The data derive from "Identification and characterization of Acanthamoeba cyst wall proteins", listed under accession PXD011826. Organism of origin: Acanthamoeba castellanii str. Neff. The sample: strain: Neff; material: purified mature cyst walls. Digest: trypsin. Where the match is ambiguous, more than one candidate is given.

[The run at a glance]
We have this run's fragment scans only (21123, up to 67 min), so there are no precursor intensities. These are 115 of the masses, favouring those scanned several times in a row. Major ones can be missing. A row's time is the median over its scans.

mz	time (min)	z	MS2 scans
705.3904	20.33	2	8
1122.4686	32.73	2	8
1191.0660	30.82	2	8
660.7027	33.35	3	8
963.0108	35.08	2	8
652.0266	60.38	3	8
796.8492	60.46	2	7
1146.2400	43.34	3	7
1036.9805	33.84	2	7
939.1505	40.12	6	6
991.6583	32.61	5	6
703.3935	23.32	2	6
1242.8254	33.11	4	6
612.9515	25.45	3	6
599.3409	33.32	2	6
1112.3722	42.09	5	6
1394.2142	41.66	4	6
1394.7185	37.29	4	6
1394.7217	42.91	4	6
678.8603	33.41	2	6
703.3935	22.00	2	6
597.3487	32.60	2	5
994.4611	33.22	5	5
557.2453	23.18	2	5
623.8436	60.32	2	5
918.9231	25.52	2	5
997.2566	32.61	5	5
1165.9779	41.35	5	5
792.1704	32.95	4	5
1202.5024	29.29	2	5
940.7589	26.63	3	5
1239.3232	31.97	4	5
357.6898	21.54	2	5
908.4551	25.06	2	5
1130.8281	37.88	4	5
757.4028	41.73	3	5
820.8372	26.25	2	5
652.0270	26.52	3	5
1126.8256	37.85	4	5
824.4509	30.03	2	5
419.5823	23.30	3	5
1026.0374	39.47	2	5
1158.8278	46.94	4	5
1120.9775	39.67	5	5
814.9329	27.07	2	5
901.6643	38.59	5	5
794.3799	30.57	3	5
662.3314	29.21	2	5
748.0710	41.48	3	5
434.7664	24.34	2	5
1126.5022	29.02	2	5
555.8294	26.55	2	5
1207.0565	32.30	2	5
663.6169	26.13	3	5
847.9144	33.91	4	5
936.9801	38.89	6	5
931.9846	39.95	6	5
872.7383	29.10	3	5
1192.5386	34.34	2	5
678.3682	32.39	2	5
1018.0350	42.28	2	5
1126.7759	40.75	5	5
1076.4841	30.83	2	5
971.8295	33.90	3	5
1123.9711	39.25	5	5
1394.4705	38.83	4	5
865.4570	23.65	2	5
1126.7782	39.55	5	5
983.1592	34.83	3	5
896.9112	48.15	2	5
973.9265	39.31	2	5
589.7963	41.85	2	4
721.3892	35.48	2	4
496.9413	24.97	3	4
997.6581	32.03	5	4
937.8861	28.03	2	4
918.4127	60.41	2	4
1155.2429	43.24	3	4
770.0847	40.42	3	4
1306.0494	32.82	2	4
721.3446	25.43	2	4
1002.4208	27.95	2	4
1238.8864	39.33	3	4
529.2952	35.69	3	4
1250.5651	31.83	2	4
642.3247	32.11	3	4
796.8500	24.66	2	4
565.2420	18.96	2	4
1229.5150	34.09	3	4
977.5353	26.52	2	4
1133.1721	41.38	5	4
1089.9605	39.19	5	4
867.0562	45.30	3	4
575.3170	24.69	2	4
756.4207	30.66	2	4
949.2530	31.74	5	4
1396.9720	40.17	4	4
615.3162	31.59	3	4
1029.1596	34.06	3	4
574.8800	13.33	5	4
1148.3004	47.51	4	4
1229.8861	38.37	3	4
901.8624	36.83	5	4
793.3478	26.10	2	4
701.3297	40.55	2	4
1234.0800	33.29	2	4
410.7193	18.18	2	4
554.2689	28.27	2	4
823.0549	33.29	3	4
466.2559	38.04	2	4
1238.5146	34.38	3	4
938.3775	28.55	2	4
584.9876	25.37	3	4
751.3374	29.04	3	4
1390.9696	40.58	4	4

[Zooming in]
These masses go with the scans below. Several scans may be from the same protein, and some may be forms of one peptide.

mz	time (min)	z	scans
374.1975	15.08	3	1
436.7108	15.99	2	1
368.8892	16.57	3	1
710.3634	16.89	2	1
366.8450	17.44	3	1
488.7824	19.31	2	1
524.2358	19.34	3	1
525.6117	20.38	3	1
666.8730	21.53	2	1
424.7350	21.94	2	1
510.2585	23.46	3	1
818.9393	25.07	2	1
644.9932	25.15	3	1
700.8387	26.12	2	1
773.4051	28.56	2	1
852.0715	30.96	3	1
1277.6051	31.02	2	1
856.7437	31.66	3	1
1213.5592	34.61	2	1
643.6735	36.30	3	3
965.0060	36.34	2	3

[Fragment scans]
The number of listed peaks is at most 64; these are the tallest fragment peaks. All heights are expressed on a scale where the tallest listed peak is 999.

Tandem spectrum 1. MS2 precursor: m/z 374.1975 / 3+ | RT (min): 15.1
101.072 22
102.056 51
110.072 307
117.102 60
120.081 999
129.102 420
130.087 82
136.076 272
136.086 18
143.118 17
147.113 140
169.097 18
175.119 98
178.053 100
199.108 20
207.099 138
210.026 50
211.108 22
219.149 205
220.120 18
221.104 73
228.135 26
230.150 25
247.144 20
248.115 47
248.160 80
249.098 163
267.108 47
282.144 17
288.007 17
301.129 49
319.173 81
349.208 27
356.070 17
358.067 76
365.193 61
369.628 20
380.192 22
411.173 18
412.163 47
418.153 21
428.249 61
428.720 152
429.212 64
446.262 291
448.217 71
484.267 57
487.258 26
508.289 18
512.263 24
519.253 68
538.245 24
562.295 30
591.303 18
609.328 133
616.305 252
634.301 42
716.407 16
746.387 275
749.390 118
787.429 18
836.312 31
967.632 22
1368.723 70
First choice: FVQHYPTTK, confident
Assignments:
101.072 22 Q immonium
102.056 51 unknown
110.072 307 H immonium
117.102 60 unknown
120.081 999 F immonium
129.102 420 y1-H2O
130.087 82 y1-NH3
136.076 272 Y immonium
136.086 18 unknown
143.118 17 unknown
147.113 140 y1
169.097 18 unknown
175.119 98 unknown
178.053 100 unknown
199.108 20 internal PT
207.099 138 unknown
210.026 50 unknown
211.108 22 unknown
219.149 205 a2
220.120 18 unknown
221.104 73 unknown
228.135 26 internal VQ
230.150 25 y2-H2O
247.144 20 b2
248.115 47 unknown
248.160 80 y2
249.098 163 unknown
267.108 47 unknown
282.144 17 unknown
288.007 17 unknown
301.129 49 internal HY
319.173 81 unknown
349.208 27 y3
356.070 17 unknown
358.067 76 unknown
365.193 61 internal VQH
369.628 20 unknown
380.192 22 unknown
411.173 18 unknown
412.163 47 unknown
418.153 21 unknown
428.249 61 y4-H2O
428.720 152 y7-H2O++
429.212 64 y7-NH3++
446.262 291 y4
448.217 71 unknown
484.267 57 a4
487.258 26 y8++
508.289 18 unknown
512.263 24 b4
519.253 68 unknown
538.245 24 unknown
562.295 30 unknown
591.303 18 unknown
609.328 133 y5
616.305 252 unknown
634.301 42 unknown
716.407 16 unknown
746.387 275 y6
749.390 118 unknown
787.429 18 unknown
836.312 31 unknown
967.632 22 unknown
1368.723 70 unknown

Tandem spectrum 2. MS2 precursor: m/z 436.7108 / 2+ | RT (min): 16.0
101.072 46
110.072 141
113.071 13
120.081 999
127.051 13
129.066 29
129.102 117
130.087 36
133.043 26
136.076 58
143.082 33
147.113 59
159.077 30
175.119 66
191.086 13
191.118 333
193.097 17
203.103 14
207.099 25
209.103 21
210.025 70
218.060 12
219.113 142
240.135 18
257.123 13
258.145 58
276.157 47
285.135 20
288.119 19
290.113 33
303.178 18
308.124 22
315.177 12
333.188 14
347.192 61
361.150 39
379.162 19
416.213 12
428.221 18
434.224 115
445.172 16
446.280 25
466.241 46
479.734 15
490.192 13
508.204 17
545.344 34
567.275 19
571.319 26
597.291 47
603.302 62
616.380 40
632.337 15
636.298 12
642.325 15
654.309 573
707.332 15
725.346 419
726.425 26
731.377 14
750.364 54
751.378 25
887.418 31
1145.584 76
First choice: FAGYSAEK, confident
Assignments:
101.072 46 internal AG-CO
110.072 141 unknown
113.071 13 unknown
120.081 999 F immonium
127.051 13 unknown
129.066 29 internal AG
129.102 117 y1-H2O
130.087 36 y1-NH3
133.043 26 unknown
136.076 58 Y immonium
143.082 33 unknown
147.113 59 y1
159.077 30 internal SA
175.119 66 unknown
191.086 13 unknown
191.118 333 a2
193.097 17 unknown
203.103 14 unknown
207.099 25 unknown
209.103 21 y4-NH3++
210.025 70 unknown
218.060 12 unknown
219.113 142 b2
240.135 18 unknown
257.123 13 unknown
258.145 58 y2-H2O
276.157 47 y2
285.135 20 unknown
288.119 19 internal SAE
290.113 33 internal GYS-H2O
303.178 18 unknown
308.124 22 internal GYS
315.177 12 unknown
333.188 14 unknown
347.192 61 y3
361.150 39 unknown
379.162 19 internal AGYS
416.213 12 y4-H2O
428.221 18 unknown
434.224 115 y4
445.172 16 unknown
446.280 25 unknown
466.241 46 unknown
479.734 15 unknown
490.192 13 unknown
508.204 17 unknown
545.344 34 unknown
567.275 19 unknown
571.319 26 unknown
597.291 47 y5
603.302 62 unknown
616.380 40 unknown
632.337 15 unknown
636.298 12 y6-H2O
642.325 15 unknown
654.309 573 y6
707.332 15 y7-H2O
725.346 419 y7
726.425 26 unknown
731.377 14 unknown
750.364 54 unknown
751.378 25 unknown
887.418 31 unknown
1145.584 76 unknown

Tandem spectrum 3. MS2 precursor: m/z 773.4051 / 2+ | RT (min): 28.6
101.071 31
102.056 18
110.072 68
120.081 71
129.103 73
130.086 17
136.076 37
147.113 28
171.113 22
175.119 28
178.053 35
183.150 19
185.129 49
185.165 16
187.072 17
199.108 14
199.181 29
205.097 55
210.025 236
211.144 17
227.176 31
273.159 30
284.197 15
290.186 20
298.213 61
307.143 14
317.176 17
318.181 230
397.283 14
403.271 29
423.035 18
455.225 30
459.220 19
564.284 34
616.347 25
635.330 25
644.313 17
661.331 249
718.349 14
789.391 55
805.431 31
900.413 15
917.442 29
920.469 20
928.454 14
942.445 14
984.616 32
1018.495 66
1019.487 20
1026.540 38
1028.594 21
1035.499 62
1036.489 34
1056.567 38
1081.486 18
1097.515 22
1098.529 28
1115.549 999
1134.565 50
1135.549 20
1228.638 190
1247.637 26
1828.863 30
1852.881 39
First choice: FGILPTQQPPREY, confident
Assignments:
101.071 31 Q immonium
102.056 18 E immonium
110.072 68 unknown
120.081 71 F immonium
129.103 73 unknown
130.086 17 unknown
136.076 37 Y immonium
147.113 28 unknown
171.113 22 internal GI
175.119 28 unknown
178.053 35 unknown
183.150 19 internal LP-CO
185.129 49 unknown
185.165 16 unknown
187.072 17 unknown
199.108 14 internal PT
199.181 29 internal IL-CO
205.097 55 b2
210.025 236 unknown
211.144 17 internal LP
227.176 31 internal IL
273.159 30 unknown
284.197 15 internal GIL
290.186 20 a3
298.213 61 unknown
307.143 14 unknown
317.176 17 unknown
318.181 230 b3
397.283 14 unknown
403.271 29 unknown
423.035 18 unknown
455.225 30 internal PTQQ
459.220 19 unknown
564.284 34 y4
616.347 25 unknown
635.330 25 unknown
644.313 17 unknown
661.331 249 y5
718.349 14 unknown
789.391 55 y6
805.431 31 unknown
900.413 15 y7-NH3
917.442 29 y7
920.469 20 unknown
928.454 14 unknown
942.445 14 unknown
984.616 32 unknown
1018.495 66 y8
1019.487 20 unknown
1026.540 38 unknown
1028.594 21 unknown
1035.499 62 unknown
1036.489 34 unknown
1056.567 38 unknown
1081.486 18 unknown
1097.515 22 unknown
1098.529 28 y9-NH3
1115.549 999 y9
1134.565 50 unknown
1135.549 20 unknown
1228.638 190 y10
1247.637 26 unknown
1828.863 30 unknown
1852.881 39 unknown
Probable co-eluting peptide: IAILVDDGIATGSTAK, 2+, precursor 772.93. Ions: y1 147.113, b2 185.129, b3 298.213, y10 920.469, y11 1035.499, y12 1134.565

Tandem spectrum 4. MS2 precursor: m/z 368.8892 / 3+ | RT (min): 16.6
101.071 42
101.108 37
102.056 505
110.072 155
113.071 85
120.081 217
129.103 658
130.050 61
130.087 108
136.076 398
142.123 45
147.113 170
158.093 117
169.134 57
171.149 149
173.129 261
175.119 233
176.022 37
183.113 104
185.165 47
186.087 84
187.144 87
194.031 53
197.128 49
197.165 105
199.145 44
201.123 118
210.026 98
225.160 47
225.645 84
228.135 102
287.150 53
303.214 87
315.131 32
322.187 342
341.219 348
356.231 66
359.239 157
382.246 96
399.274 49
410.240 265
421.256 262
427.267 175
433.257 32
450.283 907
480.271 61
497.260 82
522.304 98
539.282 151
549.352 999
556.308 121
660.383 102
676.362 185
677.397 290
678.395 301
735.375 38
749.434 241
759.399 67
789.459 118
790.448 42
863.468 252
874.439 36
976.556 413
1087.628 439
First choice: KLNAEVFRK, confident
Assignments:
101.071 42 unknown
101.108 37 a1
102.056 505 E immonium
110.072 155 unknown
113.071 85 unknown
120.081 217 F immonium
129.103 658 y1-H2O
130.050 61 unknown
130.087 108 y1-NH3
136.076 398 unknown
142.123 45 unknown
147.113 170 y1
158.093 117 internal NA-CO
169.134 57 unknown
171.149 149 unknown
173.129 261 unknown
175.119 233 unknown
176.022 37 unknown
183.113 104 unknown
185.165 47 unknown
186.087 84 internal NA
187.144 87 unknown
194.031 53 unknown
197.128 49 unknown
197.165 105 unknown
199.145 44 unknown
201.123 118 unknown
210.026 98 unknown
225.160 47 b2-NH3
225.645 84 y3++
228.135 102 internal LN
287.150 53 unknown
303.214 87 y2
315.131 32 internal NAE
322.187 342 unknown
341.219 348 unknown
356.231 66 b3
359.239 157 unknown
382.246 96 unknown
399.274 49 a4
410.240 265 b4-NH3
421.256 262 unknown
427.267 175 b4
433.257 32 y3-NH3
450.283 907 y3
480.271 61 y8-NH3++
497.260 82 unknown
522.304 98 unknown
539.282 151 b5-NH3
549.352 999 y4
556.308 121 b5
660.383 102 y5-H2O
676.362 185 unknown
677.397 290 unknown
678.395 301 y5
735.375 38 unknown
749.434 241 y6
759.399 67 unknown
789.459 118 unknown
790.448 42 unknown
863.468 252 y7
874.439 36 unknown
976.556 413 y8
1087.628 439 unknown

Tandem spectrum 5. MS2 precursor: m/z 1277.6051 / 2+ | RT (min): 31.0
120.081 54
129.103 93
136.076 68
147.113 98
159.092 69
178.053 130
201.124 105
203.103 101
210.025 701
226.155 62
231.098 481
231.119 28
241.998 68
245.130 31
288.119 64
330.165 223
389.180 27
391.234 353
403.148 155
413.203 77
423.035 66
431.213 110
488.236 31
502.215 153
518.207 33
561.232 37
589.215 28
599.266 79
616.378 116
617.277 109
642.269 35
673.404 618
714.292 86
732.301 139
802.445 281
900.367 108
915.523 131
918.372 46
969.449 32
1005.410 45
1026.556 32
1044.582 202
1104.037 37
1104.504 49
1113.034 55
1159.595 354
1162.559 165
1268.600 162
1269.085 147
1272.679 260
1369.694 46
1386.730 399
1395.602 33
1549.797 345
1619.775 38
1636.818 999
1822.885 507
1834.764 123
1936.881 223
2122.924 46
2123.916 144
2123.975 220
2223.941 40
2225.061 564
First choice: TEVTGEDWSYNLDEIEGPKPFK, confident
Assignments:
120.081 54 F immonium
129.103 93 y1-H2O
136.076 68 Y immonium
147.113 98 y1
159.092 69 W immonium
178.053 130 unknown
201.124 105 internal VT
203.103 101 a2
210.025 701 unknown
226.155 62 internal PK
231.098 481 b2
231.119 28 unknown
241.998 68 unknown
245.130 31 internal PF
288.119 64 internal TGE
330.165 223 b3
389.180 27 unknown
391.234 353 y3
403.148 155 internal TGED
413.203 77 b4-H2O
423.035 66 unknown
431.213 110 b4
488.236 31 b5
502.215 153 unknown
518.207 33 unknown
561.232 37 unknown
589.215 28 unknown
599.266 79 b6-H2O
616.378 116 y5
617.277 109 b6
642.269 35 unknown
673.404 618 y6
714.292 86 b7-H2O
732.301 139 b7
802.445 281 y7
900.367 108 b8-H2O
915.523 131 y8
918.372 46 b8
969.449 32 y16++
1005.410 45 b9
1026.556 32 y9-H2O
1044.582 202 y9
1104.037 37 y19-H2O++
1104.504 49 y19-NH3++
1113.034 55 y19++
1159.595 354 y10
1162.559 165 y20++
1268.600 162 precursor-H2O++
1269.085 147 precursor-NH3++
1272.679 260 y11
1369.694 46 y12-NH3
1386.730 399 y12
1395.602 33 b12
1549.797 345 y13
1619.775 38 y14-NH3
1636.818 999 y14
1822.885 507 y15
1834.764 123 unknown
1936.881 223 unknown
2122.924 46 unknown
2123.916 144 unknown
2123.975 220 y18
2223.941 40 unknown
2225.061 564 y19

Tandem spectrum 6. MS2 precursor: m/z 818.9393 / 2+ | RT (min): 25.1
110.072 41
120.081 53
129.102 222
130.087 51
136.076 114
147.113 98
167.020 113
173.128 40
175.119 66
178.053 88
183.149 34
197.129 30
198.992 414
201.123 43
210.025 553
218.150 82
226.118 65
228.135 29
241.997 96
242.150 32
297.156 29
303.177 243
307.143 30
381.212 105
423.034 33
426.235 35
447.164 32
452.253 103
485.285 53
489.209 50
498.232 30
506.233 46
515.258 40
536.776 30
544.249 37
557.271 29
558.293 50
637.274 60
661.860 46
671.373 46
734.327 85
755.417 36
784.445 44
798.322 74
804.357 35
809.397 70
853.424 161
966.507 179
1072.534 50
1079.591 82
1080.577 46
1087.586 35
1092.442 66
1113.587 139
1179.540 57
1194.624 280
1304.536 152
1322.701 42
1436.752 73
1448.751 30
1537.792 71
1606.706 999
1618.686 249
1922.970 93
First choice: VTNKDIIC[Carbamidomethyl]QIAYAK, confident
Assignments:
110.072 41 unknown
120.081 53 unknown
129.102 222 y1-H2O
130.087 51 y1-NH3
136.076 114 Y immonium
147.113 98 y1
167.020 113 unknown
173.128 40 a2
175.119 66 unknown
178.053 88 unknown
183.149 34 unknown
197.129 30 unknown
198.992 414 unknown
201.123 43 b2
210.025 553 unknown
218.150 82 y2
226.118 65 unknown
228.135 29 unknown
241.997 96 unknown
242.150 32 unknown
297.156 29 b3-H2O
303.177 243 unknown
307.143 30 unknown
381.212 105 y3
423.034 33 unknown
426.235 35 b4-NH3
447.164 32 unknown
452.253 103 y4
485.285 53 unknown
489.209 50 unknown
498.232 30 unknown
506.233 46 unknown
515.258 40 unknown
536.776 30 b9++
544.249 37 unknown
557.271 29 unknown
558.293 50 b5
637.274 60 unknown
661.860 46 y11++
671.373 46 b6
734.327 85 unknown
755.417 36 unknown
784.445 44 b7
798.322 74 unknown
804.357 35 unknown
809.397 70 unknown
853.424 161 y7
966.507 179 y8
1072.534 50 b9
1079.591 82 y9
1080.577 46 unknown
1087.586 35 unknown
1092.442 66 unknown
1113.587 139 unknown
1179.540 57 unknown
1194.624 280 y10
1304.536 152 unknown
1322.701 42 y11
1436.752 73 y12
1448.751 30 unknown
1537.792 71 y13
1606.706 999 unknown
1618.686 249 unknown
1922.970 93 unknown

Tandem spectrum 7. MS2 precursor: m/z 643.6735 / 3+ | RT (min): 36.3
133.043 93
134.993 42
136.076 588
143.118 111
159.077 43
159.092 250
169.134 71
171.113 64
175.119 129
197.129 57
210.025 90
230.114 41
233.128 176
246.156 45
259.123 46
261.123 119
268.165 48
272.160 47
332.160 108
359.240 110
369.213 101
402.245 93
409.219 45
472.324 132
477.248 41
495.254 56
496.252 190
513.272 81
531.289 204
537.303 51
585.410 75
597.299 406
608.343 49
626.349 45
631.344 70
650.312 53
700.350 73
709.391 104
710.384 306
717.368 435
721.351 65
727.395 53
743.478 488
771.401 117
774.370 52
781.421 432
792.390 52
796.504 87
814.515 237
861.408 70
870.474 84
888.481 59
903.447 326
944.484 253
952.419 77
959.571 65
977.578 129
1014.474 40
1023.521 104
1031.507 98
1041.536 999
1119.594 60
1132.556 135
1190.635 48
First choice: TGLTNYAAC[Carbamidomethyl]YATGLLLAR, fairly confident
Assignments:
133.043 93 C(cam) immonium
134.993 42 unknown
136.076 588 Y immonium
143.118 111 unknown
159.077 43 b2
159.092 250 unknown
169.134 71 unknown
171.113 64 unknown
175.119 129 y1
197.129 57 unknown
210.025 90 unknown
230.114 41 internal ATG
233.128 176 unknown
246.156 45 y2
259.123 46 unknown
261.123 119 unknown
268.165 48 unknown
272.160 47 b3
332.160 108 unknown
359.240 110 y3
369.213 101 unknown
402.245 93 unknown
409.219 45 unknown
472.324 132 y4
477.248 41 unknown
495.254 56 unknown
496.252 190 unknown
513.272 81 unknown
531.289 204 unknown
537.303 51 unknown
585.410 75 y5
597.299 406 unknown
608.343 49 unknown
626.349 45 unknown
631.344 70 y12-H2O++
650.312 53 b6
700.350 73 unknown
709.391 104 unknown
710.384 306 unknown
717.368 435 unknown
721.351 65 b7
727.395 53 unknown
743.478 488 y7
771.401 117 unknown
774.370 52 unknown
781.421 432 unknown
792.390 52 b8
796.504 87 y8-H2O
814.515 237 y8
861.408 70 unknown
870.474 84 unknown
888.481 59 unknown
903.447 326 unknown
944.484 253 unknown
952.419 77 b9
959.571 65 y9-H2O
977.578 129 y9
1014.474 40 unknown
1023.521 104 unknown
1031.507 98 unknown
1041.536 999 unknown
1119.594 60 y10-H2O
1132.556 135 unknown
1190.635 48 y11-H2O
Probable co-eluting peptide: IGYPTVASVPYALTSSFR, 3+, precursor 643.68. Ions: b2 171.113, y3 409.219, y4 496.252, y5 597.299, y6 710.384, y7 781.421, b9 888.481, y8 944.484, y9 1041.536

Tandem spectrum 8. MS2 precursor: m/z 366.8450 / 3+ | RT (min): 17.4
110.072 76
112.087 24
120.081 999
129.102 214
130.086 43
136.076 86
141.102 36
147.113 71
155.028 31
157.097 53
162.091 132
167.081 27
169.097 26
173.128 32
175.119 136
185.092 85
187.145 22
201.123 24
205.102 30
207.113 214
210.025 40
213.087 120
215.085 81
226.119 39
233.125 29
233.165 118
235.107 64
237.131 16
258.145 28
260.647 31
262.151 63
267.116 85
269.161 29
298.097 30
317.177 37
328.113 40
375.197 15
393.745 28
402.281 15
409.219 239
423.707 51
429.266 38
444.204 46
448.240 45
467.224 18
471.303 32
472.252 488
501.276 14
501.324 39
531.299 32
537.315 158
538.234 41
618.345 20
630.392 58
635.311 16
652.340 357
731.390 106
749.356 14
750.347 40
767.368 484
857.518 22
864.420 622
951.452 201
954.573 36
First choice: FSPDDKFSR, confident
Assignments:
110.072 76 unknown
112.087 24 R-NH3 immonium
120.081 999 F immonium
129.102 214 unknown
130.086 43 unknown
136.076 86 unknown
141.102 36 unknown
147.113 71 unknown
155.028 31 unknown
157.097 53 internal SP-CO
162.091 132 unknown
167.081 27 internal SP-H2O
169.097 26 unknown
173.128 32 unknown
175.119 136 y1
185.092 85 internal SP
187.145 22 unknown
201.123 24 unknown
205.102 30 unknown
207.113 214 a2
210.025 40 unknown
213.087 120 internal PD
215.085 81 unknown
226.119 39 unknown
233.125 29 unknown
233.165 118 unknown
235.107 64 b2
237.131 16 unknown
258.145 28 unknown
260.647 31 y4-NH3++
262.151 63 y2
267.116 85 unknown
269.161 29 y4++
298.097 30 unknown
317.177 37 unknown
328.113 40 internal PDD
375.197 15 unknown
393.745 28 unknown
402.281 15 unknown
409.219 239 y3
423.707 51 y7-H2O++
429.266 38 unknown
444.204 46 unknown
448.240 45 unknown
467.224 18 y8-H2O++
471.303 32 unknown
472.252 488 unknown
501.276 14 unknown
501.324 39 unknown
531.299 32 unknown
537.315 158 y4
538.234 41 unknown
618.345 20 unknown
630.392 58 unknown
635.311 16 y5-NH3
652.340 357 y5
731.390 106 unknown
749.356 14 y6-H2O
750.347 40 y6-NH3
767.368 484 y6
857.518 22 unknown
864.420 622 y7
951.452 201 y8
954.573 36 unknown

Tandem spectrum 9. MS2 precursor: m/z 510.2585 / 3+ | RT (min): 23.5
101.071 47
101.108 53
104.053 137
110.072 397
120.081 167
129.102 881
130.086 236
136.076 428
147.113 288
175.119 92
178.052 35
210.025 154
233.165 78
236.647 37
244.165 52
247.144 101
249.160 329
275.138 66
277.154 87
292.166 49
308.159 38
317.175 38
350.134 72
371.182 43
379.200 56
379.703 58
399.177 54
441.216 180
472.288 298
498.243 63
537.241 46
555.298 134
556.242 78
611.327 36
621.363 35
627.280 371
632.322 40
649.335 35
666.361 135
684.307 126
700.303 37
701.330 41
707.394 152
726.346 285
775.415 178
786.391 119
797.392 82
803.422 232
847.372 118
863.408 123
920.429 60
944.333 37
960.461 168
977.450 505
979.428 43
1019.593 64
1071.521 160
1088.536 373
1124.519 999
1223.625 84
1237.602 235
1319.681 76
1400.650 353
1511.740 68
First choice: KYIFGGHVADYMK, confident
Assignments:
101.071 47 unknown
101.108 53 a1
104.053 137 M immonium
110.072 397 H immonium
120.081 167 F immonium
129.102 881 y1-H2O
130.086 236 y1-NH3
136.076 428 Y immonium
147.113 288 y1
175.119 92 unknown
178.052 35 unknown
210.025 154 unknown
233.165 78 unknown
236.647 37 unknown
244.165 52 unknown
247.144 101 unknown
249.160 329 internal YI-CO
275.138 66 b2-NH3
277.154 87 internal YI
292.166 49 b2
308.159 38 unknown
317.175 38 unknown
350.134 72 internal ADY
371.182 43 unknown
379.200 56 unknown
379.703 58 unknown
399.177 54 internal FGGH
441.216 180 y3
472.288 298 unknown
498.243 63 unknown
537.241 46 unknown
555.298 134 unknown
556.242 78 y4
611.327 36 unknown
621.363 35 unknown
627.280 371 y5
632.322 40 unknown
649.335 35 b6-NH3
666.361 135 b6
684.307 126 unknown
700.303 37 unknown
701.330 41 unknown
707.394 152 unknown
726.346 285 y6
775.415 178 unknown
786.391 119 b7-NH3
797.392 82 unknown
803.422 232 b7
847.372 118 unknown
863.408 123 y7
920.429 60 y8
944.333 37 unknown
960.461 168 unknown
977.450 505 y9
979.428 43 unknown
1019.593 64 unknown
1071.521 160 b10-NH3
1088.536 373 unknown
1124.519 999 y10
1223.625 84 unknown
1237.602 235 y11
1319.681 76 unknown
1400.650 353 unknown
1511.740 68 unknown

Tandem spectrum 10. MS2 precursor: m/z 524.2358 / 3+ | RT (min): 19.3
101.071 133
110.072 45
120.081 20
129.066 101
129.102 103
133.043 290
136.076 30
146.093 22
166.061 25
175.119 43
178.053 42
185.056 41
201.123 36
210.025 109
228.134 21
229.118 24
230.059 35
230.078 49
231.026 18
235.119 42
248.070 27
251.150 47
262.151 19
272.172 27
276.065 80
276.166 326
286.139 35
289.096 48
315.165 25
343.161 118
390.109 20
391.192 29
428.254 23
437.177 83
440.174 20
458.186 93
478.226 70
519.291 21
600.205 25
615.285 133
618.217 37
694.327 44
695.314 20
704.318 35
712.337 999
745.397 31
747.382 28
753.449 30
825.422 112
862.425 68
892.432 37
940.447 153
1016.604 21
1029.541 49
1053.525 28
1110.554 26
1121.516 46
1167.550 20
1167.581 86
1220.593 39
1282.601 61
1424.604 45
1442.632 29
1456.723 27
First choice: GAC[Carbamidomethyl]DGGLDIPHSDTR, confident
Assignments:
101.071 133 a2
110.072 45 H immonium
120.081 20 unknown
129.066 101 b2
129.102 103 unknown
133.043 290 C(cam) immonium
136.076 30 unknown
146.093 22 unknown
166.061 25 unknown
175.119 43 y1
178.053 42 unknown
185.056 41 unknown
201.123 36 internal LD-CO
210.025 109 unknown
228.134 21 internal GGL
229.118 24 internal LD
230.059 35 unknown
230.078 49 internal DGG
231.026 18 unknown
235.119 42 internal PH
248.070 27 internal C[Carbamidomethyl]D-CO
251.150 47 unknown
262.151 19 unknown
272.172 27 unknown
276.065 80 internal C[Carbamidomethyl]D
276.166 326 y2
286.139 35 internal GLD
289.096 48 b3
315.165 25 unknown
343.161 118 internal DGGL
390.109 20 internal C[Carbamidomethyl]DGG
391.192 29 y3
428.254 23 unknown
437.177 83 internal PHSD
440.174 20 unknown
458.186 93 unknown
478.226 70 y4
519.291 21 unknown
600.205 25 unknown
615.285 133 y5
618.217 37 unknown
694.327 44 y6-H2O
695.314 20 y6-NH3
704.318 35 unknown
712.337 999 y6
745.397 31 unknown
747.382 28 unknown
753.449 30 unknown
825.422 112 y7
862.425 68 unknown
892.432 37 unknown
940.447 153 y8
1016.604 21 unknown
1029.541 49 unknown
1053.525 28 y9
1110.554 26 y10
1121.516 46 unknown
1167.550 20 unknown
1167.581 86 y11
1220.593 39 unknown
1282.601 61 y12
1424.604 45 unknown
1442.632 29 y13
1456.723 27 unknown

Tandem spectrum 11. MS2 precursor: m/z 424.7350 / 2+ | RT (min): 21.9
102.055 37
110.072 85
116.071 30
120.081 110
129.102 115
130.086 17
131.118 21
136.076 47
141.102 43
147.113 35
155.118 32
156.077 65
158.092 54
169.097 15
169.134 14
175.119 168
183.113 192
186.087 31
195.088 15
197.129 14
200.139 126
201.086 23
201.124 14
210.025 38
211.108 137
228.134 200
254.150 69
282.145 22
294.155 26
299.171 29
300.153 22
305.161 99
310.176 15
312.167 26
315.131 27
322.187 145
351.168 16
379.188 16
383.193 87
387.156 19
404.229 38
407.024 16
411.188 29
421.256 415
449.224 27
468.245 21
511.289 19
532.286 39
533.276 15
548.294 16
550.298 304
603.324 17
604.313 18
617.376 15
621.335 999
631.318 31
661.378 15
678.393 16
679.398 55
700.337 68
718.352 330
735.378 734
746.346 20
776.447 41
First choice: LNAEVFR, confident
Assignments:
102.055 37 E immonium
110.072 85 unknown
116.071 30 unknown
120.081 110 F immonium
129.102 115 unknown
130.086 17 unknown
131.118 21 unknown
136.076 47 unknown
141.102 43 unknown
147.113 35 unknown
155.118 32 unknown
156.077 65 unknown
158.092 54 y1-NH3
169.097 15 unknown
169.134 14 unknown
175.119 168 y1
183.113 192 unknown
186.087 31 internal NA
195.088 15 unknown
197.129 14 unknown
200.139 126 a2
201.086 23 internal AE
201.124 14 unknown
210.025 38 unknown
211.108 137 b2-NH3
228.134 200 b2
254.150 69 unknown
282.145 22 b3-NH3
294.155 26 unknown
299.171 29 b3
300.153 22 internal AEV
305.161 99 y2-NH3
310.176 15 unknown
312.167 26 unknown
315.131 27 internal NAE
322.187 145 y2
351.168 16 unknown
379.188 16 unknown
383.193 87 unknown
387.156 19 unknown
404.229 38 y3-NH3
407.024 16 unknown
411.188 29 b4-NH3
421.256 415 y3
449.224 27 unknown
468.245 21 unknown
511.289 19 unknown
532.286 39 y4-H2O
533.276 15 y4-NH3
548.294 16 unknown
550.298 304 y4
603.324 17 y5-H2O
604.313 18 y5-NH3
617.376 15 unknown
621.335 999 y5
631.318 31 unknown
661.378 15 unknown
678.393 16 unknown
679.398 55 unknown
700.337 68 unknown
718.352 330 y6-NH3
735.378 734 y6
746.346 20 unknown
776.447 41 unknown

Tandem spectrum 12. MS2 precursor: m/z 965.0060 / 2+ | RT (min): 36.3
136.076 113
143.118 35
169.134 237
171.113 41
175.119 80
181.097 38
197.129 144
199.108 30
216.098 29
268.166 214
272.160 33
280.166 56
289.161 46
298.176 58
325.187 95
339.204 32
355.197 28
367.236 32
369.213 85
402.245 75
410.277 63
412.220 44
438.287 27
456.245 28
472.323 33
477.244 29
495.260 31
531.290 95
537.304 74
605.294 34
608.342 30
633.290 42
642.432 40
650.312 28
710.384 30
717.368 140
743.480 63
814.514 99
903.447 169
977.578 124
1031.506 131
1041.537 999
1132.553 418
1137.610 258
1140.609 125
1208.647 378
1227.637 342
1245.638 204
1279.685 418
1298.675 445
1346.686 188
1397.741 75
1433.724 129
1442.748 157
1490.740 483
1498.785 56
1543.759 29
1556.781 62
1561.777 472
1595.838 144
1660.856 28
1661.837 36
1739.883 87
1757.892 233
Same neutral mass as scan 7, at another charge and at about the same time. Recurring here: scan 7's b3, b6, y1, y4, y7, y8 and y9.
First choice: TGLTNYAAC[Carbamidomethyl]YATGLLLAR, fairly confident
Assignments:
136.076 113 Y immonium
143.118 35 unknown
169.134 237 unknown
171.113 41 unknown
175.119 80 y1
181.097 38 unknown
197.129 144 unknown
199.108 30 unknown
216.098 29 unknown
268.166 214 unknown
272.160 33 b3
280.166 56 unknown
289.161 46 unknown
298.176 58 unknown
325.187 95 unknown
339.204 32 unknown
355.197 28 b4-H2O
367.236 32 unknown
369.213 85 unknown
402.245 75 unknown
410.277 63 unknown
412.220 44 unknown
438.287 27 unknown
456.245 28 unknown
472.323 33 y4
477.244 29 unknown
495.260 31 unknown
531.290 95 unknown
537.304 74 unknown
605.294 34 unknown
608.342 30 unknown
633.290 42 b6-NH3
642.432 40 y6
650.312 28 b6
710.384 30 unknown
717.368 140 unknown
743.480 63 y7
814.514 99 y8
903.447 169 unknown
977.578 124 y9
1031.506 131 unknown
1041.537 999 unknown
1132.553 418 unknown
1137.610 258 y10
1140.609 125 unknown
1208.647 378 y11
1227.637 342 unknown
1245.638 204 unknown
1279.685 418 y12
1298.675 445 unknown
1346.686 188 unknown
1397.741 75 unknown
1433.724 129 unknown
1442.748 157 y13
1490.740 483 unknown
1498.785 56 unknown
1543.759 29 unknown
1556.781 62 y14
1561.777 472 unknown
1595.838 144 unknown
1660.856 28 unknown
1661.837 36 unknown
1739.883 87 unknown
1757.892 233 unknown
Probable co-eluting peptide: IGYPTVASVPYALTSSFR, 2+, precursor 965.01. Ions: b2 171.113, y6 710.384, y9 1041.537, y10 1140.609, y11 1227.637, y12 1298.675, y13 1397.741, y14 1498.785, y15 1595.838

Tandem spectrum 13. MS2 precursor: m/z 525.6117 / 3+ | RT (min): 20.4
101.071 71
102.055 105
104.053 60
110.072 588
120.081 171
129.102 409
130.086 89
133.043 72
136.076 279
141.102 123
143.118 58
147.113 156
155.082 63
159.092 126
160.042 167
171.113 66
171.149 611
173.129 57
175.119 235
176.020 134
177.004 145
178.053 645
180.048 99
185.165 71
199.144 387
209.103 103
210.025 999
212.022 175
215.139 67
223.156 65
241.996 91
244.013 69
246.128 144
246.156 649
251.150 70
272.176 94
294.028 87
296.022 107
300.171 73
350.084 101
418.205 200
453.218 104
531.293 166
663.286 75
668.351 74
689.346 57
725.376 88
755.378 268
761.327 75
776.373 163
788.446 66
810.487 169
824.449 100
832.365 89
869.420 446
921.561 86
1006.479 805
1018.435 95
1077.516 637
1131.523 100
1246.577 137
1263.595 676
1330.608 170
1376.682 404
First choice: VVIWAHNSHLGDAR, confident
Assignments:
101.071 71 unknown
102.055 105 unknown
104.053 60 unknown
110.072 588 H immonium
120.081 171 unknown
129.102 409 unknown
130.086 89 unknown
133.043 72 unknown
136.076 279 unknown
141.102 123 unknown
143.118 58 internal LG-CO
147.113 156 unknown
155.082 63 unknown
159.092 126 W immonium
160.042 167 unknown
171.113 66 internal LG
171.149 611 a2
173.129 57 unknown
175.119 235 y1
176.020 134 unknown
177.004 145 unknown
178.053 645 unknown
180.048 99 unknown
185.165 71 unknown
199.144 387 b2
209.103 103 internal AH
210.025 999 unknown
212.022 175 unknown
215.139 67 unknown
223.156 65 internal HL-CO
241.996 91 unknown
244.013 69 unknown
246.128 144 unknown
246.156 649 y2
251.150 70 internal HL
272.176 94 internal IW-CO
294.028 87 unknown
296.022 107 unknown
300.171 73 internal IW
350.084 101 unknown
418.205 200 y4
453.218 104 unknown
531.293 166 y5
663.286 75 unknown
668.351 74 y6
689.346 57 unknown
725.376 88 unknown
755.378 268 y7
761.327 75 unknown
776.373 163 unknown
788.446 66 unknown
810.487 169 unknown
824.449 100 unknown
832.365 89 unknown
869.420 446 y8
921.561 86 unknown
1006.479 805 y9
1018.435 95 unknown
1077.516 637 y10
1131.523 100 unknown
1246.577 137 y11-NH3
1263.595 676 y11
1330.608 170 unknown
1376.682 404 y12

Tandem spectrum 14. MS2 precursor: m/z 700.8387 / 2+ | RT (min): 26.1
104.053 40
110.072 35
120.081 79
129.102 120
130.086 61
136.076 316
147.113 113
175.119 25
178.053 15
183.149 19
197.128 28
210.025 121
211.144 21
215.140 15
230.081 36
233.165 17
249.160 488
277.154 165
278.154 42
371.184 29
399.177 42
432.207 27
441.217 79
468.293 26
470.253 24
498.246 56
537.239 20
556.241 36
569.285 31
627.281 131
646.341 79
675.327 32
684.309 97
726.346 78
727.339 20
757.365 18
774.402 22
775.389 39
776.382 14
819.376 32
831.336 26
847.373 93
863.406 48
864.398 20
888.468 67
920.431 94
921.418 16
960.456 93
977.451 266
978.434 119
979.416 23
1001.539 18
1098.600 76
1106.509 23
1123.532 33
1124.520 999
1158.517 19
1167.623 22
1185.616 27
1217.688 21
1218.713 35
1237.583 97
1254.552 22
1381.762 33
Compared with scan 9, this peptide measures about 128.09 Da lighter. The peaks in common include that scan's y3, y4, y5, y6, y7, y8, y9 and y10. Shifted by that mass: that scan's b7 to 675.327 (b6 here).
First choice: YIFGGHVADYMK, confident
Assignments:
104.053 40 M immonium
110.072 35 H immonium
120.081 79 F immonium
129.102 120 y1-H2O
130.086 61 y1-NH3
136.076 316 Y immonium
147.113 113 y1
175.119 25 unknown
178.053 15 unknown
183.149 19 unknown
197.128 28 unknown
210.025 121 unknown
211.144 21 unknown
215.140 15 unknown
230.081 36 unknown
233.165 17 unknown
249.160 488 a2
277.154 165 b2
278.154 42 y2
371.184 29 unknown
399.177 42 internal FGGH
432.207 27 y7++
441.217 79 y3
468.293 26 unknown
470.253 24 unknown
498.246 56 unknown
537.239 20 unknown
556.241 36 y4
569.285 31 unknown
627.281 131 y5
646.341 79 unknown
675.327 32 b6
684.309 97 unknown
726.346 78 y6
727.339 20 unknown
757.365 18 unknown
774.402 22 unknown
775.389 39 unknown
776.382 14 unknown
819.376 32 unknown
831.336 26 unknown
847.373 93 unknown
863.406 48 y7
864.398 20 unknown
888.468 67 unknown
920.431 94 y8
921.418 16 unknown
960.456 93 b9
977.451 266 y9
978.434 119 unknown
979.416 23 unknown
1001.539 18 unknown
1098.600 76 unknown
1106.509 23 y10-H2O
1123.532 33 b10
1124.520 999 y10
1158.517 19 unknown
1167.623 22 unknown
1185.616 27 unknown
1217.688 21 unknown
1218.713 35 unknown
1237.583 97 unknown
1254.552 22 b11
1381.762 33 unknown

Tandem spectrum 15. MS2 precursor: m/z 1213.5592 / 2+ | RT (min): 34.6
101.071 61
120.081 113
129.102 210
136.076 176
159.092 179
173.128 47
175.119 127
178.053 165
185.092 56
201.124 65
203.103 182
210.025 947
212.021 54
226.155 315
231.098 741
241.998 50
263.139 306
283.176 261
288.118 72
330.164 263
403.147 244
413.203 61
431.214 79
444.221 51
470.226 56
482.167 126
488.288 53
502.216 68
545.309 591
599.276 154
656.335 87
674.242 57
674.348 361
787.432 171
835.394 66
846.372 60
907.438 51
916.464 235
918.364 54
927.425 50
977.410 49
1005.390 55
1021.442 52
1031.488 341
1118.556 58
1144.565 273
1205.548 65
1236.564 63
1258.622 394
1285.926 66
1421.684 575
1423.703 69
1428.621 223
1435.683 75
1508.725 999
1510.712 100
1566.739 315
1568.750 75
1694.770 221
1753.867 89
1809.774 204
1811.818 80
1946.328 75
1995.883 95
Relative to scan 5, this peptide measures about 128.09 Da lighter. Shared peaks include scan 5's b2, b3 and b4. Moved by the same mass: scan 5's y3 to 263.139 (y2 here), y5 to 488.288 (y4 here), y6 to 545.309 (y5 here), y7 to 674.348 (y6 here), y8 to 787.432 (y7 here).
First choice: TEVTGEDWSYNLDEIEGPKPF, confident
Assignments:
101.071 61 unknown
120.081 113 F immonium
129.102 210 unknown
136.076 176 Y immonium
159.092 179 W immonium
173.128 47 internal VT-CO
175.119 127 unknown
178.053 165 unknown
185.092 56 unknown
201.124 65 internal VT
203.103 182 a2
210.025 947 unknown
212.021 54 unknown
226.155 315 internal PK
231.098 741 b2
241.998 50 unknown
263.139 306 y2
283.176 261 internal GPK
288.118 72 internal TGE
330.164 263 b3
403.147 244 internal TGED
413.203 61 b4-H2O
431.214 79 b4
444.221 51 unknown
470.226 56 b5-H2O
482.167 126 unknown
488.288 53 y4
502.216 68 unknown
545.309 591 y5
599.276 154 b6-H2O
656.335 87 y6-H2O
674.242 57 unknown
674.348 361 y6
787.432 171 y7
835.394 66 unknown
846.372 60 unknown
907.438 51 unknown
916.464 235 y8
918.364 54 unknown
927.425 50 unknown
977.410 49 unknown
1005.390 55 unknown
1021.442 52 unknown
1031.488 341 y9
1118.556 58 unknown
1144.565 273 unknown
1205.548 65 unknown
1236.564 63 unknown
1258.622 394 y11
1285.926 66 unknown
1421.684 575 y12
1423.703 69 unknown
1428.621 223 unknown
1435.683 75 unknown
1508.725 999 y13
1510.712 100 unknown
1566.739 315 unknown
1568.750 75 unknown
1694.770 221 unknown
1753.867 89 unknown
1809.774 204 unknown
1811.818 80 unknown
1946.328 75 unknown
1995.883 95 y17

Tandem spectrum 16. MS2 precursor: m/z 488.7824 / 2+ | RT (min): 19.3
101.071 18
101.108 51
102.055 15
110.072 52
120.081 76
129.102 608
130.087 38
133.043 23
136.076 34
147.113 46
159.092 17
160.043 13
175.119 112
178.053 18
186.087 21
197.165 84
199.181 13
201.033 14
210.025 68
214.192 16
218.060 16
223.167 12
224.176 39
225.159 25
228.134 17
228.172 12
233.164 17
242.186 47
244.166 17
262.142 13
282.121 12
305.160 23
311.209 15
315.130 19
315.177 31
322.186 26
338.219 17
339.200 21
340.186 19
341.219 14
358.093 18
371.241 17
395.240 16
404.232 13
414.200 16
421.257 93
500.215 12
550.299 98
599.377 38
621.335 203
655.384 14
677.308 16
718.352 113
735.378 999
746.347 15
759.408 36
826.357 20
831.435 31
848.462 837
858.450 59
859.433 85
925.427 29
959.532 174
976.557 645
Relative to scan 11, the neutral mass is about 128.09 Da heavier. Recurring here: that scan's y1, y2, y3, y4, y5 and y6.
First choice: KLNAEVFR, confident
Assignments:
101.071 18 unknown
101.108 51 a1
102.055 15 E immonium
110.072 52 unknown
120.081 76 F immonium
129.102 608 unknown
130.087 38 unknown
133.043 23 unknown
136.076 34 unknown
147.113 46 unknown
159.092 17 unknown
160.043 13 unknown
175.119 112 y1
178.053 18 unknown
186.087 21 internal NA
197.165 84 unknown
199.181 13 unknown
201.033 14 unknown
210.025 68 unknown
214.192 16 a2
218.060 16 unknown
223.167 12 unknown
224.176 39 b2-H2O
225.159 25 b2-NH3
228.134 17 internal LN
228.172 12 unknown
233.164 17 unknown
242.186 47 b2
244.166 17 unknown
262.142 13 unknown
282.121 12 unknown
305.160 23 y2-NH3
311.209 15 unknown
315.130 19 internal NAE
315.177 31 unknown
322.186 26 y2
338.219 17 b3-H2O
339.200 21 b3-NH3
340.186 19 unknown
341.219 14 unknown
358.093 18 unknown
371.241 17 unknown
395.240 16 unknown
404.232 13 y3-NH3
414.200 16 internal NAEV
421.257 93 y3
500.215 12 unknown
550.299 98 y4
599.377 38 unknown
621.335 203 y5
655.384 14 b6
677.308 16 unknown
718.352 113 y6-NH3
735.378 999 y6
746.347 15 unknown
759.408 36 unknown
826.357 20 unknown
831.435 31 y7-NH3
848.462 837 y7
858.450 59 unknown
859.433 85 unknown
925.427 29 unknown
959.532 174 unknown
976.557 645 precursor

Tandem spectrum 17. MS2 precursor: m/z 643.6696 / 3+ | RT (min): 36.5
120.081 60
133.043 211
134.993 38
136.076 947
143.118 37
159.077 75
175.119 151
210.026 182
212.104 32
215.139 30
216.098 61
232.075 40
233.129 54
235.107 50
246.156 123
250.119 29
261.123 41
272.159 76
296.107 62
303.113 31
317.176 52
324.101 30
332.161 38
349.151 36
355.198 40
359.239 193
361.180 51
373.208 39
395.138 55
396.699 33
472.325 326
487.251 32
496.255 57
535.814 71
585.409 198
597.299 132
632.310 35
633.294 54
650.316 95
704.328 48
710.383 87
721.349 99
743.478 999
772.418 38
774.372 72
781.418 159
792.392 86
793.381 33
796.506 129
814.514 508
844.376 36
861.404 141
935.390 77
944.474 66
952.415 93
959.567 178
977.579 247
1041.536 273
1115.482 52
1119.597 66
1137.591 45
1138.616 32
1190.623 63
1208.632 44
Same neutral mass as scan 12, at another charge and at about the same time. Shared peaks include that scan's b3, b6, y1, y4, y7, y8, y9 and y11.
First choice: TGLTNYAAC[Carbamidomethyl]YATGLLLAR, confident
Assignments:
120.081 60 unknown
133.043 211 C(cam) immonium
134.993 38 unknown
136.076 947 Y immonium
143.118 37 unknown
159.077 75 b2
175.119 151 y1
210.026 182 unknown
212.104 32 unknown
215.139 30 internal LT
216.098 61 internal TN
232.075 40 internal AC[Carbamidomethyl]
233.129 54 unknown
235.107 50 internal YA
246.156 123 y2
250.119 29 unknown
261.123 41 unknown
272.159 76 b3
296.107 62 internal C[Carbamidomethyl]Y-CO
303.113 31 internal AAC[Carbamidomethyl]
317.176 52 unknown
324.101 30 internal C[Carbamidomethyl]Y
332.161 38 unknown
349.151 36 internal NYA
355.198 40 b4-H2O
359.239 193 y3
361.180 51 unknown
373.208 39 b4
395.138 55 internal AC[Carbamidomethyl]Y
396.699 33 unknown
472.325 326 y4
487.251 32 b5
496.255 57 unknown
535.814 71 unknown
585.409 198 y5
597.299 132 unknown
632.310 35 b6-H2O
633.294 54 b6-NH3
650.316 95 b6
704.328 48 b7-NH3
710.383 87 unknown
721.349 99 b7
743.478 999 y7
772.418 38 unknown
774.372 72 b8-H2O
781.418 159 unknown
792.392 86 b8
793.381 33 unknown
796.506 129 y8-H2O
814.514 508 y8
844.376 36 unknown
861.404 141 unknown
935.390 77 b9-NH3
944.474 66 unknown
952.415 93 b9
959.567 178 y9-H2O
977.579 247 y9
1041.536 273 unknown
1115.482 52 b10
1119.597 66 y10-H2O
1137.591 45 unknown
1138.616 32 unknown
1190.623 63 y11-H2O
1208.632 44 y11
Probable co-eluting peptide: IGYPTVASVPYALTSSFR, 3+, precursor 643.68. Ions: y4 496.255, y5 597.299, y6 710.383, y7 781.418, y9 1041.536

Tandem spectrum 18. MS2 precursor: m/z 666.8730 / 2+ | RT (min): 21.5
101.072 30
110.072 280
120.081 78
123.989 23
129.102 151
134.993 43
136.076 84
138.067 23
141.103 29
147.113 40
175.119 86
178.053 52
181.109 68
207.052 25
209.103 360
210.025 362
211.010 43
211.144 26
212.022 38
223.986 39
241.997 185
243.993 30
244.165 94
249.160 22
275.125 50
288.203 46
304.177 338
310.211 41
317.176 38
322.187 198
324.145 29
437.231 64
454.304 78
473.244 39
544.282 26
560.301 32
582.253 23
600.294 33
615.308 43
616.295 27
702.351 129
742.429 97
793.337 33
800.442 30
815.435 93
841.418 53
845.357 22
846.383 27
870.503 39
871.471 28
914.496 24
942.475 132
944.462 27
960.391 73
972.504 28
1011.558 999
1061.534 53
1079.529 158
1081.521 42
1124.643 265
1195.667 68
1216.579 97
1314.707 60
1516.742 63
First choice: HALPVLSAAPSGGR, confident
Assignments:
101.072 30 unknown
110.072 280 H immonium
120.081 78 unknown
123.989 23 unknown
129.102 151 unknown
134.993 43 unknown
136.076 84 unknown
138.067 23 unknown
141.103 29 unknown
147.113 40 unknown
175.119 86 y1
178.053 52 unknown
181.109 68 a2
207.052 25 unknown
209.103 360 b2
210.025 362 unknown
211.010 43 unknown
211.144 26 internal LP
212.022 38 unknown
223.986 39 unknown
241.997 185 unknown
243.993 30 unknown
244.165 94 unknown
249.160 22 unknown
275.125 50 unknown
288.203 46 unknown
304.177 338 b3-H2O
310.211 41 internal LPV
317.176 38 unknown
322.187 198 b3
324.145 29 unknown
437.231 64 unknown
454.304 78 unknown
473.244 39 y5
544.282 26 y6
560.301 32 unknown
582.253 23 unknown
600.294 33 unknown
615.308 43 unknown
616.295 27 unknown
702.351 129 y8
742.429 97 unknown
793.337 33 unknown
800.442 30 unknown
815.435 93 y9
841.418 53 unknown
845.357 22 unknown
846.383 27 unknown
870.503 39 unknown
871.471 28 unknown
914.496 24 y10
942.475 132 unknown
944.462 27 unknown
960.391 73 unknown
972.504 28 unknown
1011.558 999 y11
1061.534 53 unknown
1079.529 158 unknown
1081.521 42 unknown
1124.643 265 y12
1195.667 68 y13
1216.579 97 unknown
1314.707 60 unknown
1516.742 63 unknown

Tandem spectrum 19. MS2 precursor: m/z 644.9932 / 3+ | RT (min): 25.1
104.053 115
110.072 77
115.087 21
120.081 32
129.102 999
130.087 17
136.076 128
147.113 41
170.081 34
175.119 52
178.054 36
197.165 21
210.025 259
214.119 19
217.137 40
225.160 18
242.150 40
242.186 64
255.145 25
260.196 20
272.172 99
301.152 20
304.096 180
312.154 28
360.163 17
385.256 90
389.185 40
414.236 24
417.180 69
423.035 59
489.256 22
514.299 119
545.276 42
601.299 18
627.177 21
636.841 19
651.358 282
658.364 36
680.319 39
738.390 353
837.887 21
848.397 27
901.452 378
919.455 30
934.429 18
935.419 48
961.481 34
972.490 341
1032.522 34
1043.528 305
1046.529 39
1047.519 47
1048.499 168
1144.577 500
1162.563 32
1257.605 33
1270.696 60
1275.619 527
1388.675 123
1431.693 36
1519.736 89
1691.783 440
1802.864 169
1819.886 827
First choice: IKGDMIMTAAYSHELPR, confident
Assignments:
104.053 115 M immonium
110.072 77 H immonium
115.087 21 unknown
120.081 32 unknown
129.102 999 unknown
130.087 17 unknown
136.076 128 Y immonium
147.113 41 unknown
170.081 34 unknown
175.119 52 y1
178.054 36 unknown
197.165 21 unknown
210.025 259 unknown
214.119 19 unknown
217.137 40 unknown
225.160 18 b2-NH3
242.150 40 unknown
242.186 64 b2
255.145 25 y2-NH3
260.196 20 unknown
272.172 99 y2
301.152 20 internal KGD
304.096 180 internal GDM
312.154 28 unknown
360.163 17 unknown
385.256 90 y3
389.185 40 unknown
414.236 24 b4
417.180 69 internal GDMI
423.035 59 unknown
489.256 22 unknown
514.299 119 y4
545.276 42 b5
601.299 18 unknown
627.177 21 unknown
636.841 19 unknown
651.358 282 y5
658.364 36 b6
680.319 39 unknown
738.390 353 y6
837.887 21 y15-NH3++
848.397 27 unknown
901.452 378 y7
919.455 30 unknown
934.429 18 unknown
935.419 48 unknown
961.481 34 b9
972.490 341 y8
1032.522 34 b10
1043.528 305 y9
1046.529 39 unknown
1047.519 47 unknown
1048.499 168 unknown
1144.577 500 y10
1162.563 32 unknown
1257.605 33 y11-H2O
1270.696 60 unknown
1275.619 527 y11
1388.675 123 unknown
1431.693 36 unknown
1519.736 89 y13
1691.783 440 y15
1802.864 169 y16-NH3
1819.886 827 y16

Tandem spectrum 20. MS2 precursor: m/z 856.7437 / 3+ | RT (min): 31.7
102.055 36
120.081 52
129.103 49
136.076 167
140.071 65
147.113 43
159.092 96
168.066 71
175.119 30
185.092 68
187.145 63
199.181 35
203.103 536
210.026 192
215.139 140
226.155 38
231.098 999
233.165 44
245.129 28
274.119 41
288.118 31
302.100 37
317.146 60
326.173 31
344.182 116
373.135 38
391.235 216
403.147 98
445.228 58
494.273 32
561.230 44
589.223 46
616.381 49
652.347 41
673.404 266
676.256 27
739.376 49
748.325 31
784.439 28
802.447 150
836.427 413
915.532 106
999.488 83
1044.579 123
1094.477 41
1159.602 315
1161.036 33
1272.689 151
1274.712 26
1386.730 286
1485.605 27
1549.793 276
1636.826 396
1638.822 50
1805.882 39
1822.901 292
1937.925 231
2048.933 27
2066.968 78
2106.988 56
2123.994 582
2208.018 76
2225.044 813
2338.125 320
First choice: none found

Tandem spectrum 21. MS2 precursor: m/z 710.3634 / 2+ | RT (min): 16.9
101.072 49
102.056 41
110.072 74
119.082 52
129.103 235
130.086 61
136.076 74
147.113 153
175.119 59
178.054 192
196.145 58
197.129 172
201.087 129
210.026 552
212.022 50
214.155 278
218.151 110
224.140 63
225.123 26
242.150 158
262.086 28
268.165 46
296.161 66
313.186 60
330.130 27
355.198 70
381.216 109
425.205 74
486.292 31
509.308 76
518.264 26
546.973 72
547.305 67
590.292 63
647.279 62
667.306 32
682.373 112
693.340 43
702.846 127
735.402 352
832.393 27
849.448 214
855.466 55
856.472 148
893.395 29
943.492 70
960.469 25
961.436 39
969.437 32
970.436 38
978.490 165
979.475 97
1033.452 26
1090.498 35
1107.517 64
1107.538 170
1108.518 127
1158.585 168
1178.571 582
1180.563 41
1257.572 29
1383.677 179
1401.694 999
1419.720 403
First choice: QLAEENPEKYAK, fairly confident
Assignments:
101.072 49 a1
102.056 41 E immonium
110.072 74 unknown
119.082 52 unknown
129.103 235 y1-H2O
130.086 61 y1-NH3
136.076 74 Y immonium
147.113 153 y1
175.119 59 unknown
178.054 192 unknown
196.145 58 unknown
197.129 172 unknown
201.087 129 unknown
210.026 552 unknown
212.022 50 unknown
214.155 278 a2
218.151 110 y2
224.140 63 b2-H2O
225.123 26 b2-NH3
242.150 158 b2
262.086 28 unknown
268.165 46 unknown
296.161 66 b3-NH3
313.186 60 b3
330.130 27 internal AEE
355.198 70 internal PEK
381.216 109 y3
425.205 74 b4-NH3
486.292 31 unknown
509.308 76 y4
518.264 26 internal PEKY
546.973 72 unknown
547.305 67 unknown
590.292 63 unknown
647.279 62 unknown
667.306 32 b6-H2O
682.373 112 unknown
693.340 43 unknown
702.846 127 unknown
735.402 352 y6
832.393 27 unknown
849.448 214 y7
855.466 55 unknown
856.472 148 unknown
893.395 29 b8-H2O
943.492 70 unknown
960.469 25 y8-H2O
961.436 39 unknown
969.437 32 unknown
970.436 38 unknown
978.490 165 y8
979.475 97 unknown
1033.452 26 unknown
1090.498 35 y9-NH3
1107.517 64 unknown
1107.538 170 y9
1108.518 127 unknown
1158.585 168 unknown
1178.571 582 y10
1180.563 41 unknown
1257.572 29 unknown
1383.677 179 unknown
1401.694 999 unknown
1419.720 403 precursor

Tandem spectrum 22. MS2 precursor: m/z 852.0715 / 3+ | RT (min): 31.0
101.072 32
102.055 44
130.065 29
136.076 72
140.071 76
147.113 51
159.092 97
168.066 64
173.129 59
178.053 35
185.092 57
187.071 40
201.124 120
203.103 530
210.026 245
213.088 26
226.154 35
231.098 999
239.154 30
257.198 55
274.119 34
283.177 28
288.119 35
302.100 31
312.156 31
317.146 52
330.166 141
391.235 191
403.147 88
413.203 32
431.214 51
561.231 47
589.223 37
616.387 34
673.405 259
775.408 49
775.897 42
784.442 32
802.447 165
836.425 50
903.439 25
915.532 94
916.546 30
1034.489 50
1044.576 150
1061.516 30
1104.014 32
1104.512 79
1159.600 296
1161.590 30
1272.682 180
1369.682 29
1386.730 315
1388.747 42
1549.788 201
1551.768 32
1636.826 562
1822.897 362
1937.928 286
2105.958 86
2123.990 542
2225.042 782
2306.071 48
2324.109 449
Same neutral mass as scan 5, at another charge and at about the same time. The peaks in common include scan 5's y10, y11, y12, y13, y14, y15, y18 and y19.
First choice: TEVTGEDWSYNLDEIEGPKPFK, confident
Assignments:
101.072 32 unknown
102.055 44 E immonium
130.065 29 unknown
136.076 72 Y immonium
140.071 76 unknown
147.113 51 y1
159.092 97 W immonium
168.066 64 unknown
173.129 59 internal VT-CO
178.053 35 unknown
185.092 57 unknown
187.071 40 internal GE
201.124 120 internal VT
203.103 530 a2
210.026 245 unknown
213.088 26 b2-H2O
226.154 35 internal PK
231.098 999 b2
239.154 30 unknown
257.198 55 unknown
274.119 34 internal WS
283.177 28 internal GPK
288.119 35 internal TGE
302.100 31 internal GED
312.156 31 b3-H2O
317.146 52 unknown
330.166 141 b3
391.235 191 y3
403.147 88 internal TGED
413.203 32 b4-H2O
431.214 51 b4
561.231 47 unknown
589.223 37 unknown
616.387 34 y5
673.405 259 y6
775.408 49 unknown
775.897 42 unknown
784.442 32 y7-H2O
802.447 165 y7
836.425 50 unknown
903.439 25 y15-NH3++
915.532 94 y8
916.546 30 unknown
1034.489 50 unknown
1044.576 150 y9
1061.516 30 unknown
1104.014 32 y19-H2O++
1104.512 79 y19-NH3++
1159.600 296 y10
1161.590 30 unknown
1272.682 180 y11
1369.682 29 unknown
1386.730 315 y12
1388.747 42 unknown
1549.788 201 y13
1551.768 32 unknown
1636.826 562 y14
1822.897 362 y15
1937.928 286 y16
2105.958 86 unknown
2123.990 542 y18
2225.042 782 y19
2306.071 48 unknown
2324.109 449 y20

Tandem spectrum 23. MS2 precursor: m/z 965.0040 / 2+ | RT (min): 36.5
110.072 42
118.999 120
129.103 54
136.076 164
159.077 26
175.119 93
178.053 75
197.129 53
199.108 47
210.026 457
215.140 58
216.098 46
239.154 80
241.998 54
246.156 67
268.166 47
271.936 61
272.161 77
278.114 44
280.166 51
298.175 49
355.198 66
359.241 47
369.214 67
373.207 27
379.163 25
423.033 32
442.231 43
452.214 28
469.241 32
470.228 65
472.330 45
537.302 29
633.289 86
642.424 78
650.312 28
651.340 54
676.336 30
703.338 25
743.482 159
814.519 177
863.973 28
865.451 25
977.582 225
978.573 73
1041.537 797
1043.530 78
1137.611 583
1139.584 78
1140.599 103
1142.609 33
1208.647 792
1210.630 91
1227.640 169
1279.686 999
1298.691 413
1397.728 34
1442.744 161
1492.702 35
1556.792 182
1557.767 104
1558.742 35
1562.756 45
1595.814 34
Same precursor as scan 12 and at about the same time. Recurring here: scan 12's y7, y8, y9, y10, y11, y12, y13 and y14.
First choice: TGLTNYAAC[Carbamidomethyl]YATGLLLAR, fairly confident
Assignments:
110.072 42 unknown
118.999 120 unknown
129.103 54 unknown
136.076 164 Y immonium
159.077 26 b2
175.119 93 y1
178.053 75 unknown
197.129 53 internal LT-H2O
199.108 47 unknown
210.026 457 unknown
215.140 58 internal LT
216.098 46 internal TN
239.154 80 unknown
241.998 54 unknown
246.156 67 y2
268.166 47 unknown
271.936 61 unknown
272.161 77 b3
278.114 44 internal NY
280.166 51 unknown
298.175 49 unknown
355.198 66 b4-H2O
359.241 47 y3
369.214 67 unknown
373.207 27 b4
379.163 25 internal TNY
423.033 32 unknown
442.231 43 unknown
452.214 28 unknown
469.241 32 b5-H2O
470.228 65 b5-NH3
472.330 45 y4
537.302 29 unknown
633.289 86 b6-NH3
642.424 78 y6
650.312 28 b6
651.340 54 unknown
676.336 30 unknown
703.338 25 b7-H2O
743.482 159 y7
814.519 177 y8
863.973 28 unknown
865.451 25 unknown
977.582 225 y9
978.573 73 unknown
1041.537 797 unknown
1043.530 78 unknown
1137.611 583 y10
1139.584 78 unknown
1140.599 103 unknown
1142.609 33 unknown
1208.647 792 y11
1210.630 91 unknown
1227.640 169 unknown
1279.686 999 y12
1298.691 413 unknown
1397.728 34 unknown
1442.744 161 y13
1492.702 35 unknown
1556.792 182 y14
1557.767 104 unknown
1558.742 35 unknown
1562.756 45 unknown
1595.814 34 unknown

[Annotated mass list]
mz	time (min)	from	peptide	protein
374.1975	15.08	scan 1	FVQHYPTTK	Erythromycin esterase (L8H9M7)
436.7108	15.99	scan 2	FAGYSAEK	Ribosomal L18p/L5e family (L8GRC7)
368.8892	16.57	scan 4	KLNAEVFRK	Ribosomal L18p/L5e family (L8GRC7)
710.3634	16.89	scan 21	QLAEENPEKYAK	Ribosomal L18p/L5e family (L8GRC7)
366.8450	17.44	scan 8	FSPDDKFSR	Nucleolar protein 10 (L8H2Y9)
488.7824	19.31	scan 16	KLNAEVFR	Ribosomal L18p/L5e family (L8GRC7)
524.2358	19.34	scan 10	GAC[Carbamidomethyl]DGGLDIPHSDTR	Ribosomal L18p/L5e family (L8GRC7)
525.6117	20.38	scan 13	VVIWAHNSHLGDAR	Erythromycin esterase (L8H9M7)
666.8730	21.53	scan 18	HALPVLSAAPSGGR	Erythromycin esterase (L8H9M7)
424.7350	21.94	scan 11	LNAEVFR	Ribosomal L18p/L5e family (L8GRC7)
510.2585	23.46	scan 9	KYIFGGHVADYMK	Ribosomal L18p/L5e family (L8GRC7)
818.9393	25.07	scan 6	VTNKDIIC[Carbamidomethyl]QIAYAK	Ribosomal L18p/L5e family (L8GRC7)
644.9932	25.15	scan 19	IKGDMIMTAAYSHELPR	Ribosomal L18p/L5e family (L8GRC7)
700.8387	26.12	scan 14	YIFGGHVADYMK	Ribosomal L18p/L5e family (L8GRC7)
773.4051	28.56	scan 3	FGILPTQQPPREY	Nucleolar protein 10 (L8H2Y9)
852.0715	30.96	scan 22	TEVTGEDWSYNLDEIEGPKPFK	Ribosomal L18p/L5e family (L8GRC7)
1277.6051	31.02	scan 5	TEVTGEDWSYNLDEIEGPKPFK	Ribosomal L18p/L5e family (L8GRC7)
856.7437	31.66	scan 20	no label	-
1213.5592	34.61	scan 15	TEVTGEDWSYNLDEIEGPKPF	Ribosomal L18p/L5e family (L8GRC7)
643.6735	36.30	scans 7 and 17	TGLTNYAAC[Carbamidomethyl]YATGLLLAR	Ribosomal L18p/L5e family (L8GRC7)
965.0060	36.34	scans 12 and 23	TGLTNYAAC[Carbamidomethyl]YATGLLLAR	Ribosomal L18p/L5e family (L8GRC7)

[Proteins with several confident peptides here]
- Scans 1, 13 and 18: 3 peptides of Erythromycin esterase (ACA1_282920, L8H9M7). These scans cover residues 15-28, 91-99 and 288-301 of its 481 residues.
- Scans 2, 4, 5, 6, 7, 9, 10, 11, 12, 14, 15, 16, 17, 19, 21, 22 and 23: 13 peptides of Ribosomal L18p/L5e family (ACA1_378220, L8GRC7). These scans cover residues 55-85, 90-107, 123-144, 166-188 and 190-222 of its 291 residues.
- Scans 3 and 8: 2 peptides of Nucleolar protein 10 (ACA1_000210, L8H2Y9). These scans cover residues 35-43 and 52-64 of its 64 residues.